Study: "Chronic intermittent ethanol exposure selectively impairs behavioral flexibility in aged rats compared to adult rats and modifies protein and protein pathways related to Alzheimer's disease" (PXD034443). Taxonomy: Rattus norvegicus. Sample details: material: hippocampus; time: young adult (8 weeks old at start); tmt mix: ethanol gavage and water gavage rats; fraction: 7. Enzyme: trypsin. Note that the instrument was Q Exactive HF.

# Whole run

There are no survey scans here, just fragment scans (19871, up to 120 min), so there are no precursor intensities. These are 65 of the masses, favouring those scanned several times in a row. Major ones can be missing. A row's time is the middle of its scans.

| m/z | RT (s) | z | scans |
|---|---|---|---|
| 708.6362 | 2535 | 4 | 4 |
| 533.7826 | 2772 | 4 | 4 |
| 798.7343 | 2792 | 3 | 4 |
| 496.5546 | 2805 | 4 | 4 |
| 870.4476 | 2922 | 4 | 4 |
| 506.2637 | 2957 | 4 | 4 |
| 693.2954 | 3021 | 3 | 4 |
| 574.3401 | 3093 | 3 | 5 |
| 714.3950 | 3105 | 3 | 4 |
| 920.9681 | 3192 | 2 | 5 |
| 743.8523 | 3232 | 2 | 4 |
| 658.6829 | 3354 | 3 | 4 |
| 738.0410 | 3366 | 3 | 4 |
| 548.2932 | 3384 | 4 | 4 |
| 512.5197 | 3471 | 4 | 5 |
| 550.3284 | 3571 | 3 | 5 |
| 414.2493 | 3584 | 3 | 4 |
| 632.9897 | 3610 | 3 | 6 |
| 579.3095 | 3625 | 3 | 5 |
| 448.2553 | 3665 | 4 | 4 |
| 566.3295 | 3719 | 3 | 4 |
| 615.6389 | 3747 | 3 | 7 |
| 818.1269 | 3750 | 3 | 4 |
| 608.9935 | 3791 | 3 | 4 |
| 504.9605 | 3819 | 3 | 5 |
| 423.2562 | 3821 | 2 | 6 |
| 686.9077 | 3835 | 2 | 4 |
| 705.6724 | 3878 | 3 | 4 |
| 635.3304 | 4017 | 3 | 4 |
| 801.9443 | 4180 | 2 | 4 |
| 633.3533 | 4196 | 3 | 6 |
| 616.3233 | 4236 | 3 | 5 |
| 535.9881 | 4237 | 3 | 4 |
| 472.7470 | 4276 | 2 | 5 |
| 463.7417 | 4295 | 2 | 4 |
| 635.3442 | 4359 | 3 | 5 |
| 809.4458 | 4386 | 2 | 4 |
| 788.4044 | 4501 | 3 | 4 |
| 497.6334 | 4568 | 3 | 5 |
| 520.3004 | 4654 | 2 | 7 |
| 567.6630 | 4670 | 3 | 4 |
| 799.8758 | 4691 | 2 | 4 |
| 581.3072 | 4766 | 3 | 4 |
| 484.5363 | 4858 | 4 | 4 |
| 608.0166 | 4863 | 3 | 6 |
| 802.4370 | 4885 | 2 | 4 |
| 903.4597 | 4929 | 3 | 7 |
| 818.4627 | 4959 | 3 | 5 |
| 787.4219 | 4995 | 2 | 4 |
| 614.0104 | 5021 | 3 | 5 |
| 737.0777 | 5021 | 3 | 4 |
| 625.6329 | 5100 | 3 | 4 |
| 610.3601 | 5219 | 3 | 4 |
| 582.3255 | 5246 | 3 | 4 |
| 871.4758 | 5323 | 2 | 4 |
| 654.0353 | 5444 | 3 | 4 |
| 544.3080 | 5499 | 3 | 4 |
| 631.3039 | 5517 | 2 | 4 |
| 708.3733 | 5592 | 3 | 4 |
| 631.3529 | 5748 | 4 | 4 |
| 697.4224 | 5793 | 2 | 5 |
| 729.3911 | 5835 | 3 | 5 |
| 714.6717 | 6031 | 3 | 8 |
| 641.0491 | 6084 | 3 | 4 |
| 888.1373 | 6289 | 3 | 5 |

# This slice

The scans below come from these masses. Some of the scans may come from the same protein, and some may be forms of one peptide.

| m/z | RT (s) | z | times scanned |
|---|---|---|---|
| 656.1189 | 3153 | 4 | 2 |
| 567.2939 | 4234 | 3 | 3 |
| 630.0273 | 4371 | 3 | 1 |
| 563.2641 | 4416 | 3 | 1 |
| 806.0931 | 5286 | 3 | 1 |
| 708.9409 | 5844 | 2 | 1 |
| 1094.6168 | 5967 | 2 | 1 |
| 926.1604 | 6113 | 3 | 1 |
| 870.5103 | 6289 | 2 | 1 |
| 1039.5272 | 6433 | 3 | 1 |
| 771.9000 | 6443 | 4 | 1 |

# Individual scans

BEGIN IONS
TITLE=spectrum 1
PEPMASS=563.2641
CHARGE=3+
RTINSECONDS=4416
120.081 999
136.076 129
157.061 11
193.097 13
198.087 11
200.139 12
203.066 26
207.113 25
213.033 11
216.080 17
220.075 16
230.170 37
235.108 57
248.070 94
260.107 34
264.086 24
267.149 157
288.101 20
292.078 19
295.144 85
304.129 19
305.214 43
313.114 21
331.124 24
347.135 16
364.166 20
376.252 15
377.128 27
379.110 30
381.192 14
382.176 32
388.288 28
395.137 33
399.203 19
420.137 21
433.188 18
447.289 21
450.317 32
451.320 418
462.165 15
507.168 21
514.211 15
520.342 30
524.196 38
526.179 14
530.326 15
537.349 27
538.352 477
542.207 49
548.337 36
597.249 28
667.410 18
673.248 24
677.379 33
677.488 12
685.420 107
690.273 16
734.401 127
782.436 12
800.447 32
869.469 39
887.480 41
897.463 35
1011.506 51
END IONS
What each peak is:
ion	m/z
y1 +K[+304.2071]	451.320
y2 +S	538.352
y3 +F	685.420
y4 +D	800.447
y5 +S	887.480
b2 +FF	295.144
b3 +S	382.176
b4 +C[+57.0215]	542.207
b5 +M	673.248
y2-H2O	520.342
y3-H2O	667.410
y4-H2O	782.436
y5-H2O	869.469
b3-H2O	364.166
b4-H2O	524.196
a2	267.149
a4	514.211
int. SD	203.066
int. FS-CO	207.113
int. SC[+57.0215]-CO	220.075
int. FS	235.108
int. SC[+57.0215]	248.070
int. MQ	260.107
int. C[+57.0215]M-CO	264.086
int. C[+57.0215]M	292.078
int. QSD-H2O	313.114
int. QSD	331.124
int. MQS	347.135
int. FSC[+57.0215]-H2O	377.128
int. SC[+57.0215]M	379.110
int. FSC[+57.0215]	395.137
int. C[+57.0215]MQ	420.137
int. MQSD	462.165
int. SC[+57.0215]MQ	507.168
int. FSC[+57.0215]M	526.179
immonium F	120.081
cleaved tag	305.214
ID: FFSC[+57.0215]MQSDFSK[+304.2071]
Estimated probability: 99%
Other possibilities: none found
Protein: NAD-dependent protein deacetylase sirtuin-2 (Sirt2, Q5RJQ4)

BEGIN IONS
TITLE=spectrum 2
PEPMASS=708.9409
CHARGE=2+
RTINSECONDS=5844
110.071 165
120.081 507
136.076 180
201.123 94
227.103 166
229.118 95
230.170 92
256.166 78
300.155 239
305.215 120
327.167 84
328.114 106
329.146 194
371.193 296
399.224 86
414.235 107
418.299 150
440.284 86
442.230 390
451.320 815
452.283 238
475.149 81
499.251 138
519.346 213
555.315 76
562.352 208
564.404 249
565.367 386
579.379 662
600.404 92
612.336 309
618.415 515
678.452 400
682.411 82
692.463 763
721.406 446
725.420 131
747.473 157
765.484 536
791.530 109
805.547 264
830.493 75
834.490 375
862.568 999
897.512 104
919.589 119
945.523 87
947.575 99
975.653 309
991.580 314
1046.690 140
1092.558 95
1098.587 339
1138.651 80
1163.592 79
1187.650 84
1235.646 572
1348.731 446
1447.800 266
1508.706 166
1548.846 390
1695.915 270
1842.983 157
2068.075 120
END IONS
What each peak is:
ion	m/z
y1 +K[+304.2071]	451.320
y2 +Q	579.379
y3 +L	692.463
y4 +L	805.547
y5 +G	862.568
y6 +L	975.653
y7 +A	1046.690
b3 +DAI	300.155
b4 +A	371.193
b5 +A	442.230
b6 +L	555.315
b7 +G	612.336
b8 +L	725.420
y2-NH3	562.352
a5	414.235
int. AIA	256.166
cleaved tag	305.215
ID: DAIAALGLLQK[+304.2071]
Estimated probability: 99%
Other possibilities: none found
Protein: CCR4-NOT transcription complex, subunit 1 (Cnot1, G3V7M0)

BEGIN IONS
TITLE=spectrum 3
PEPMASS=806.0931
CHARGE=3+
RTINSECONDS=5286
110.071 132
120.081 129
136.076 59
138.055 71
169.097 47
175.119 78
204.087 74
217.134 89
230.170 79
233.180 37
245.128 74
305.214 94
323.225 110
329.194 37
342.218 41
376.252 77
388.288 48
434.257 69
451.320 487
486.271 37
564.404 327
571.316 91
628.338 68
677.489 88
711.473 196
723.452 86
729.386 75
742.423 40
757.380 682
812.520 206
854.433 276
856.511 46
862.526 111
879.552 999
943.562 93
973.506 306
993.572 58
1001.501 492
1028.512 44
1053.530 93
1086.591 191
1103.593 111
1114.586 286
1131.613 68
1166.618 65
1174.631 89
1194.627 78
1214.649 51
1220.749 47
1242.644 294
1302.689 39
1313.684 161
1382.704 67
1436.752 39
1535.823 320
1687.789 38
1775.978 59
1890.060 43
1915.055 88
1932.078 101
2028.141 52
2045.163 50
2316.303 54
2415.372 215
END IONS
What each peak is:
ion	m/z
y1 +K[+304.2071]	451.320
y2 +L	564.404
y3 +F	711.473
y4 +T	812.520
y5 +M	943.562
y6 +C[+57.0215]	1103.593
y7 +A	1174.631
y8 +Q	1302.689
b1 +[+304.2071]-E	434.257
b2 +H	571.316
b3 +G	628.338
b4 +E	757.380
b5 +P	854.433
b6 +F	1001.501
b7 +I	1114.586
b8 +Q	1242.644
b9 +A	1313.684
b12-H2O	1687.789
a4	729.386
a6	973.506
a7	1086.591
a8	1214.649
int. PF-CO	217.134
int. PF	245.128
int. PFIQ	486.271
immonium H	110.071
immonium F	120.081
cleaved tag	305.214
ID: [+304.2071]-EHGEPFIQAC[+57.0215]MTFLK[+304.2071]
Estimated probability: 99%
Other possibilities: none found
Protein: CCR4-NOT transcription complex, subunit 1 (Cnot1, G3V7M0)

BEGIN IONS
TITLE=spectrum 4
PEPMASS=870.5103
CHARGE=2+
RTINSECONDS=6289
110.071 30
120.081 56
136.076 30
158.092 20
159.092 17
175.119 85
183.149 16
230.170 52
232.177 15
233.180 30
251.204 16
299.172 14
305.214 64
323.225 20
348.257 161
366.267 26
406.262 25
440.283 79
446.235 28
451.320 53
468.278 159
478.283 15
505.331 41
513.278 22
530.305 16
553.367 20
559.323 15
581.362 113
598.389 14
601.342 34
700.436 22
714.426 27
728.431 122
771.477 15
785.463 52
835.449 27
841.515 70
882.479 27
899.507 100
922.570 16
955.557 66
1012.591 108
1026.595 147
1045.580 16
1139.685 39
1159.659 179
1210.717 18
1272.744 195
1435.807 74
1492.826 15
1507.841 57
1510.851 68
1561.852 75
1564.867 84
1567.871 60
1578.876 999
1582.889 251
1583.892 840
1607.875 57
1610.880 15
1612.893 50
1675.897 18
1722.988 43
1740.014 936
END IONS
What each peak is:
ion	m/z
y1 +R	175.119
y4 +NQL	530.305
y5 +A	601.342
y6 +I	714.426
y7 +A	785.463
y8 +N	899.507
y9 +L	1012.591
y10 +F	1159.659
y11 +L	1272.744
b1 +[+304.2071]-Y	468.278
b2 +L	581.362
b3 +F	728.431
b4 +L	841.515
b5 +N	955.557
b6 +A	1026.595
b7 +I	1139.685
b8 +A	1210.717
y1-NH3	158.092
y4-NH3	513.278
y8-NH3	882.479
a1	440.283
a2	553.367
a3	700.436
p	1740.014
int. LNA	299.172
immonium F	120.081
immonium Y	136.076
cleaved tag	305.214
ID: [+304.2071]-YLFLNAIANQLR
Estimated probability: 99%
Other possibilities: none found
Protein: CCR4-NOT transcription complex, subunit 1 (Cnot1, G3V7M0)

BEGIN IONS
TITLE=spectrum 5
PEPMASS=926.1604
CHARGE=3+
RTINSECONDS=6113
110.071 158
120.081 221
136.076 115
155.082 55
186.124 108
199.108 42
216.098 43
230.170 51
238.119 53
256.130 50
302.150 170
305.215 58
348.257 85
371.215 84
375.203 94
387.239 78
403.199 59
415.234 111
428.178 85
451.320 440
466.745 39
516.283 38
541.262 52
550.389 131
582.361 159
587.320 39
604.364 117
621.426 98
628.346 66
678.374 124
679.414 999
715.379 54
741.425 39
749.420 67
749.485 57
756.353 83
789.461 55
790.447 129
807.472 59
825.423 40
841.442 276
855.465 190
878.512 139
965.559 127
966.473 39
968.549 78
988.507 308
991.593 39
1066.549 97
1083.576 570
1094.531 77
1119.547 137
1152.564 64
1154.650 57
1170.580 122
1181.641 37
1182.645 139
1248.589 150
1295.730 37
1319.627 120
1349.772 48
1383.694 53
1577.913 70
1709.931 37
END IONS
What each peak is:
ion	m/z
y1 +K[+304.2071]	451.320
y2 +M	582.361
y3 +P	679.414
y4 +Q	807.472
y5 +A	878.512
y6 +L	991.593
b6	628.346
b13	1383.694
y4-H2O	789.461
y4-NH3	790.447
y17-NH3^2	1066.549
a2	186.124
int. PTG-H2O	238.119
int. PTG	256.130
int. PGF	302.150
int. PTGF	403.199
int. PGFL	415.234
int. PTND	428.178
int. PTGFL	516.283
int. PTNDL	541.262
int. PTGFLA	587.320
immonium F	120.081
cleaved tag	305.215
ID: NVPGFLPTNDLSQPTGFLAQPMK[+304.2071]
Estimated probability: 90%
Other possibilities: none found
Protein: CCR4-NOT transcription complex, subunit 1 (Cnot1, G3V7M0)

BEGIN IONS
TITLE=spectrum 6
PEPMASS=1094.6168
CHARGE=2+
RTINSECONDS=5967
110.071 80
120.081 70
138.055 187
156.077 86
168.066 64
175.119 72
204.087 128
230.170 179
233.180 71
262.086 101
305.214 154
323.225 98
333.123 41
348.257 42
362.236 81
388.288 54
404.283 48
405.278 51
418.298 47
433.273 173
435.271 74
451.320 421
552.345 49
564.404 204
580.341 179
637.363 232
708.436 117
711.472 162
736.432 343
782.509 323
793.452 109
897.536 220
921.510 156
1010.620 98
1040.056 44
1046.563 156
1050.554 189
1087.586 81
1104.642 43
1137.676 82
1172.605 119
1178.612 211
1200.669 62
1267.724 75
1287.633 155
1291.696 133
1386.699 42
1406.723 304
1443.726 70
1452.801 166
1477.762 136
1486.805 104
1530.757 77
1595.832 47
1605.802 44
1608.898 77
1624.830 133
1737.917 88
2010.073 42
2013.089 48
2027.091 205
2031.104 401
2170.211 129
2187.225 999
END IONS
What each peak is:
ion	m/z
y1 +K[+304.2071]	451.320
y2 +L	564.404
y3 +F	711.472
y4 +A	782.509
y5 +D	897.536
y6 +I	1010.620
y8 +EQ	1267.724
y10 +GQ	1452.801
y12 +GV	1608.898
b1 +[+304.2071]-G	362.236
b2 +A	433.273
b3 +F	580.341
b4 +G	637.363
b5 +V	736.432
b6 +G	793.452
b7 +Q	921.510
b8 +E	1050.554
b9 +Q	1178.612
b10 +I	1291.696
b11 +D	1406.723
b12 +A	1477.762
b13 +F	1624.830
b14 +L	1737.917
a2	405.278
a3	552.345
a5	708.436
immonium F	120.081
cleaved tag	305.214
ID: [+304.2071]-GAFGVGQEQIDAFLK[+304.2071]
Estimated probability: 99%
Other possibilities: none found
Protein: CCR4-NOT transcription complex, subunit 1 (Cnot1, G3V7M0)

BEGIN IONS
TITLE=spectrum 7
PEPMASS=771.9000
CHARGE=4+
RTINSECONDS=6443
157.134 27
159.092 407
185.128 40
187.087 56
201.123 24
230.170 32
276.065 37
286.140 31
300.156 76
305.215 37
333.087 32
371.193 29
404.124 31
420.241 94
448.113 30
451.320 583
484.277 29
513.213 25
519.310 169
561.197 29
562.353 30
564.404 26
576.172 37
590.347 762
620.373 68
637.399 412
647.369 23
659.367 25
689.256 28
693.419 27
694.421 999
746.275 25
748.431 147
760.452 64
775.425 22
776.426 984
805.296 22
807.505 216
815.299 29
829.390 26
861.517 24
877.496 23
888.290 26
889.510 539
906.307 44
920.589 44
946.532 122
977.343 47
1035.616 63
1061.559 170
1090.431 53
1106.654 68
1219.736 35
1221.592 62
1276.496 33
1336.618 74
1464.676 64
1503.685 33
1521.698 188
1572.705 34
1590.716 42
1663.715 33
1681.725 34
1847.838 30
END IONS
What each peak is:
ion	m/z
y1 +K[+304.2071]	451.320
y2 +W	637.399
y3 +G	694.421
y4 +L	807.505
y5 +L	920.589
y6 +D	1035.616
y7 +A	1106.654
y8 +L	1219.736
b1 +[+304.2071]-D	420.241
b2 +V	519.310
b3 +A	590.347
b4 +W	776.426
b5 +L	889.510
b6 +G	946.532
b7 +D	1061.559
b8 +C[+57.0215]	1221.592
b9 +D	1336.618
b10 +Q	1464.676
b11 +G	1521.698
b12 +C[+57.0215]	1681.725
y2-NH3	620.373
b11-H2O	1503.685
b12-H2O	1663.715
b14-H2O	1847.838
a3	562.353
a4	748.431
a5	861.517
int. LA-CO	157.134
int. LA	185.128
int. DC[+57.0215]	276.065
int. LGD	286.140
int. LAD	300.156
int. GDC[+57.0215]	333.087
int. ALAD	371.193
int. C[+57.0215]DQ	404.124
int. GDC[+57.0215]D	448.113
immonium W	159.092
cleaved tag	305.215
ID: [+304.2071]-DVAWLGDC[+57.0215]DQGC[+57.0215]LALADLLGWK[+304.2071]
Estimated probability: 99%
Other possibilities: none found
Protein: NAD-dependent protein deacetylase sirtuin-2 (Sirt2, Q5RJQ4)

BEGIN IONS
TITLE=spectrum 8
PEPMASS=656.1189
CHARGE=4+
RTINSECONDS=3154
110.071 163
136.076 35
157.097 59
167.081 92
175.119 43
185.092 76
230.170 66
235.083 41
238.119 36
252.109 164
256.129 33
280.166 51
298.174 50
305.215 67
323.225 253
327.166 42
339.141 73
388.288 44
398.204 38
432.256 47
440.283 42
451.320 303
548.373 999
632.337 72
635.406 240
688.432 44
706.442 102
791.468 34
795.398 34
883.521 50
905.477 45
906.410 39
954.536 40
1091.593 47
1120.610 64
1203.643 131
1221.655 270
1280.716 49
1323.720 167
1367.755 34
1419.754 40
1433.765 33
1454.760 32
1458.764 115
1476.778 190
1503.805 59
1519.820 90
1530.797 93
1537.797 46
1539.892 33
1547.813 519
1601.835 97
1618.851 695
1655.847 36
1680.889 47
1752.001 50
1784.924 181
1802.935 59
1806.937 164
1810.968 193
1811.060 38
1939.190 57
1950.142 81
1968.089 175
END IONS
What each peak is:
ion	m/z
y1 +K[+304.2071]	451.320
y2 +P	548.373
y3 +S	635.406
y4 +A	706.442
b8	1120.610
b9 +T	1221.655
b11 +PT	1419.754
b12 +G	1476.778
b13 +A	1547.813
b14 +A	1618.851
b16 +PS	1802.935
y4-H2O	688.432
b9-H2O	1203.643
b12-H2O	1458.764
b13-NH3	1530.797
b14-NH3	1601.835
b16-H2O	1784.924
a13	1519.820
int. SP-CO	157.097
int. SP-H2O	167.081
int. SP	185.092
int. PTG-H2O	238.119
int. PTG	256.129
int. PVT-H2O	280.166
int. PVT	298.174
int. PTGA	327.166
int. PTGAA	398.204
immonium H	110.071
cleaved tag	305.215
ID: [+304.2071]-NHSPSPPVTPTGAAPSLASPK[+304.2071]
Estimated probability: 99%
Other possibilities: none found
Protein: NHS-like 1 (Nhsl1, A0A8I6ASC1)

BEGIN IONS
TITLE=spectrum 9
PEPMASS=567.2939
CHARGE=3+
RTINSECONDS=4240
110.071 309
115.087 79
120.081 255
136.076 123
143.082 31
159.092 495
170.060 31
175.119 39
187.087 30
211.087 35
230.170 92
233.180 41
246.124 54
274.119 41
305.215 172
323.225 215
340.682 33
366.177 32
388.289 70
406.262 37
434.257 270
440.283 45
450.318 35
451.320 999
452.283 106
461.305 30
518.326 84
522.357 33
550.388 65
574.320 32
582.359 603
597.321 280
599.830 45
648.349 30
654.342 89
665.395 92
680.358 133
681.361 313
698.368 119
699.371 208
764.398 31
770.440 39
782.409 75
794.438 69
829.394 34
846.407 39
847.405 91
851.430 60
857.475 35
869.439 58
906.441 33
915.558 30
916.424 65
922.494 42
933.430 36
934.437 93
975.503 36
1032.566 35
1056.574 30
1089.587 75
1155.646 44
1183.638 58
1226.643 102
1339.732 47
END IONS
What each peak is:
ion	m/z
y1 +K[+304.2071]	451.320
y2 +M	582.359
b1 +[+304.2071]-E	434.257
b2 +Y	597.321
b3 +T	698.368
b3-H2O	680.358
a1	406.262
int. SW-CO	246.124
int. SW	274.119
immonium Y	136.076
immonium W	159.092
cleaved tag	305.215
ID: [+304.2071]-EYTM[+15.9949]SWMK[+304.2071]
Estimated probability: 98%
Other possibilities: none found
Protein: NAD-dependent protein deacetylase sirtuin-2 (Sirt2, Q5RJQ4)

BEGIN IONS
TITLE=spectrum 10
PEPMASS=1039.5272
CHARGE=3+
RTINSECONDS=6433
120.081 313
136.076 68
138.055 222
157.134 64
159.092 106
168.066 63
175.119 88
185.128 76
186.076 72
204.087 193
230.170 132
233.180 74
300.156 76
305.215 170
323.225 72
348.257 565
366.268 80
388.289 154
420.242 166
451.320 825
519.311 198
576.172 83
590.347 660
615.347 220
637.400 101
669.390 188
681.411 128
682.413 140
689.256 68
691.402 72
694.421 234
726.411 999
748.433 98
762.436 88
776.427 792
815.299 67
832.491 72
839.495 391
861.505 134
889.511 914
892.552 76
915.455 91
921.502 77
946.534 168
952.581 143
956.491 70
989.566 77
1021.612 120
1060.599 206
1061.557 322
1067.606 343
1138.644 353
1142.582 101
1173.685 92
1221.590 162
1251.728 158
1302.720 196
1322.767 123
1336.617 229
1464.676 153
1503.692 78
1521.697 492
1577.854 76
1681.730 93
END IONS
Against scan 7, this peptide measures about 31.99 Da heavier. Shared peaks include that scan's b6, b7, b8, b9, b10, b11, b12 and y1. Shifted by that mass: scan 7's y2 to 669.390, y3 to 726.411, y4 to 839.495, y5 to 952.581, y6 to 1067.606.
What each peak is:
ion	m/z
y1 +K[+304.2071]	451.320
y2 +W[+31.9898]	669.390
y3 +G	726.411
y4 +L	839.495
y5 +L	952.581
y6 +D	1067.606
y7 +A	1138.644
y8 +L	1251.728
y9 +A	1322.767
b1 +[+304.2071]-D	420.242
b2 +V	519.311
b3 +A	590.347
b4 +W	776.427
b5 +L	889.511
b6 +G	946.534
b7 +D	1061.557
b8 +C[+57.0215]	1221.590
b9 +D	1336.617
b10 +Q	1464.676
b11 +G	1521.697
b12 +C[+57.0215]	1681.730
b11-H2O	1503.692
a4	748.433
int. LA-CO	157.134
int. LA	185.128
int. LAD	300.156
immonium W	159.092
cleaved tag	305.215
ID: [+304.2071]-DVAWLGDC[+57.0215]DQGC[+57.0215]LALADLLGW[+31.9898]K[+304.2071]
Estimated probability: 90%
Other possibilities: none found
Protein: NAD-dependent protein deacetylase sirtuin-2 (Sirt2, Q5RJQ4)

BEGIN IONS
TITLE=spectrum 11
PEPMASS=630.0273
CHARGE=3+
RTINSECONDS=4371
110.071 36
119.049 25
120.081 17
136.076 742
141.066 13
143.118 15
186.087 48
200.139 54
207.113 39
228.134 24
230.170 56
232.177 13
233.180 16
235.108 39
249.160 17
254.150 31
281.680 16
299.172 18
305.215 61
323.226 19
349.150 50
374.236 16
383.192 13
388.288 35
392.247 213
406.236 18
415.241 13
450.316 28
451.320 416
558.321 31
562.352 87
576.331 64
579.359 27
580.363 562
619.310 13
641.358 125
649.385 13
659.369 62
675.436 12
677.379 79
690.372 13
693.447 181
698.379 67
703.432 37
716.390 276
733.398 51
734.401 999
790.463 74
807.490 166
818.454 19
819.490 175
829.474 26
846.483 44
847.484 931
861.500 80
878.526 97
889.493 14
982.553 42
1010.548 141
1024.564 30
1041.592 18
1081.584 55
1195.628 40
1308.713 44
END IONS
What each peak is:
ion	m/z
y1 +K[+304.2071]	451.320
y2 +E	580.363
y3 +L	693.447
y4 +N	807.490
y5 +A	878.526
y6 +Y	1041.592
b1 +[+304.2071]-S	392.247
b3 +PS	576.331
b4 +T	677.379
b5 +G	734.401
b6 +L	847.484
b7 +Y	1010.548
b8 +A	1081.584
b9 +N	1195.628
b10 +L	1308.713
y2-H2O	562.352
y2-H2O^2	281.680
y3-H2O	675.436
y4-NH3	790.463
y5-NH3	861.500
y6-NH3	1024.564
b3-H2O	558.321
b4-H2O	659.369
b5-H2O	716.390
b6-H2O	829.474
a4	649.385
a6	819.490
a7	982.553
int. AN	186.087
int. NL-CO	200.139
int. YA-CO	207.113
int. NL	228.134
int. YA	235.108
int. ANL	299.172
int. YAN	349.150
int. PSTGLY	619.310
immonium Y	136.076
cleaved tag	305.215
ID: [+304.2071]-SPSTGLYANLEK[+304.2071]
Estimated probability: 99%
Other possibilities: none found
Protein: NAD-dependent protein deacetylase sirtuin-2 (Sirt2, Q5RJQ4)

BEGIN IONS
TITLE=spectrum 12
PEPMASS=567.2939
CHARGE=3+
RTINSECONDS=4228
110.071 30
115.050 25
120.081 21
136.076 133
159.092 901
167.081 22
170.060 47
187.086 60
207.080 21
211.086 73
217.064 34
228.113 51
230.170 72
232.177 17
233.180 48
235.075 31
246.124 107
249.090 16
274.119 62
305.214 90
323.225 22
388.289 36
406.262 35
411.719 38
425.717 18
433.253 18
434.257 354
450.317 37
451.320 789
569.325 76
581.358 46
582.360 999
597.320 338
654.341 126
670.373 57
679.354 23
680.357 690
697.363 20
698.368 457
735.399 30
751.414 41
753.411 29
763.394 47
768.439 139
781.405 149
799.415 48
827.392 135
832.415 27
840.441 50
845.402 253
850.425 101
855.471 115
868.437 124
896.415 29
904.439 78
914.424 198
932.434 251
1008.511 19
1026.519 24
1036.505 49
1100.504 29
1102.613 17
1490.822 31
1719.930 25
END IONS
Same precursor as scan 9 and at about the same time. Recurring here: scan 9's b1, b2, b3, y1 and y2.
What each peak is:
ion	m/z
y1 +K[+304.2071]	451.320
y2 +M	582.360
y3 +W	768.439
y4 +S	855.471
b1 +[+304.2071]-E	434.257
b2 +Y	597.320
b3 +T	698.368
b4 +M[+15.9949]	845.402
b5 +S	932.434
y3-NH3	751.414
b3-H2O	680.357
b4-CH4SO	781.405
b4-H2O	827.392
b5-CH4SO	868.437
b5-H2O	914.424
b6-H2O	1100.504
a1	406.262
a2	569.325
a3	670.373
a5	904.439
int. M[+15.9949]S-CO	207.080
int. M[+15.9949]S-H2O	217.064
int. M[+15.9949]S	235.075
int. SW-CO	246.124
int. TM[+15.9949]	249.090
int. SW	274.119
immonium Y	136.076
immonium W	159.092
cleaved tag	305.214
ID: [+304.2071]-EYTM[+15.9949]SWMK[+304.2071]
Estimated probability: 99%
Other possibilities: none found
Protein: NAD-dependent protein deacetylase sirtuin-2 (Sirt2, Q5RJQ4)

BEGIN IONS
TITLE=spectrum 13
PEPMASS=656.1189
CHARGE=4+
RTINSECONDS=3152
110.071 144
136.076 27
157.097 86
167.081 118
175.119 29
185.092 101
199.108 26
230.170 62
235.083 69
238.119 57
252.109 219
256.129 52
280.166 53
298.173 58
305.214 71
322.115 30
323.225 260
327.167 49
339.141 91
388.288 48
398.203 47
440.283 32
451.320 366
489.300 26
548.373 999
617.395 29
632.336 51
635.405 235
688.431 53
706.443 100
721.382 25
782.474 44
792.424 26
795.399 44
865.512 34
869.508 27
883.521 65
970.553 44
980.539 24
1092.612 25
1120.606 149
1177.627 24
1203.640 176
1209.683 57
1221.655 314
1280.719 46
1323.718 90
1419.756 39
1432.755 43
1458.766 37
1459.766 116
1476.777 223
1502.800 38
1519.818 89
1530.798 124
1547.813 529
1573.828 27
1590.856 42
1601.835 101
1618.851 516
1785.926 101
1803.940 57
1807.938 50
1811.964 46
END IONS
The same precursor as scan 8 and at about the same time. Recurring here: scan 8's b11, b12, b13, b14, y1, y2, y3 and y4.
What each peak is:
ion	m/z
y1 +K[+304.2071]	451.320
y2 +P	548.373
y3 +S	635.405
y4 +A	706.443
b8	1120.606
b9 +T	1221.655
b11 +PT	1419.756
b12 +G	1476.777
b13 +A	1547.813
b14 +A	1618.851
y3-H2O	617.395
y4-H2O	688.431
b9-H2O	1203.640
b12-H2O	1458.766
b13-NH3	1530.798
b14-NH3	1601.835
a8	1092.612
a13	1519.818
a14	1590.856
int. SP-CO	157.097
int. SP-H2O	167.081
int. SP	185.092
int. TP	199.108
int. PTG-H2O	238.119
int. PTG	256.129
int. PTGA	327.167
int. PTGAA	398.203
immonium H	110.071
cleaved tag	305.214
ID: [+304.2071]-NHSPSPPVTPTGAAPSLASPK[+304.2071]
Estimated probability: 99%
Other possibilities: none found
Protein: NHS-like 1 (Nhsl1, A0A8I6ASC1)

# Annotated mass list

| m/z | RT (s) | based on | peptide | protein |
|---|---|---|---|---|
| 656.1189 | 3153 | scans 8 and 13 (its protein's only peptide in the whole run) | [+304.2071]-NHSPSPPVTPTGAAPSLASPK[+304.2071] | Nhsl1 (rests on one peptide) |
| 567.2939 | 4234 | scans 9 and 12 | [+304.2071]-EYTM[+15.9949]SWMK[+304.2071] | Sirt2 |
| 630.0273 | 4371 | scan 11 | [+304.2071]-SPSTGLYANLEK[+304.2071] | Sirt2 |
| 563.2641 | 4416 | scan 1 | FFSC[+57.0215]MQSDFSK[+304.2071] | Sirt2 |
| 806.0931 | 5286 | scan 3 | [+304.2071]-EHGEPFIQAC[+57.0215]MTFLK[+304.2071] | Cnot1 |
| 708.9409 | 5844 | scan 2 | DAIAALGLLQK[+304.2071] | Cnot1 |
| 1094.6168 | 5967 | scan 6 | [+304.2071]-GAFGVGQEQIDAFLK[+304.2071] | Cnot1 |
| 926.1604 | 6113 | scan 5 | NVPGFLPTNDLSQPTGFLAQPMK[+304.2071] | Cnot1 |
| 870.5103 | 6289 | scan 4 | [+304.2071]-YLFLNAIANQLR | Cnot1 |
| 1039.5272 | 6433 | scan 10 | [+304.2071]-DVAWLGDC[+57.0215]DQGC[+57.0215]LALADLLGW[+31.9898]K[+304.2071] | Sirt2 |
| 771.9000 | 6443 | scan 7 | [+304.2071]-DVAWLGDC[+57.0215]DQGC[+57.0215]LALADLLGWK[+304.2071] | Sirt2 |

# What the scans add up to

- Scans 1, 7, 9, 10, 11 and 12: 4 peptides of NAD-dependent protein deacetylase sirtuin-2 (Sirt2, Q5RJQ4). These scans cover residues 61-72, 166-173, 206-216 and 280-301 of its 350 residues.
- Scans 2, 3, 4, 5 and 6: 5 peptides of CCR4-NOT transcription complex, subunit 1 (Cnot1, G3V7M0). These scans cover residues 194-208, 607-621, 1578-1600, 1654-1664 and 2264-2275 of its 2376 residues.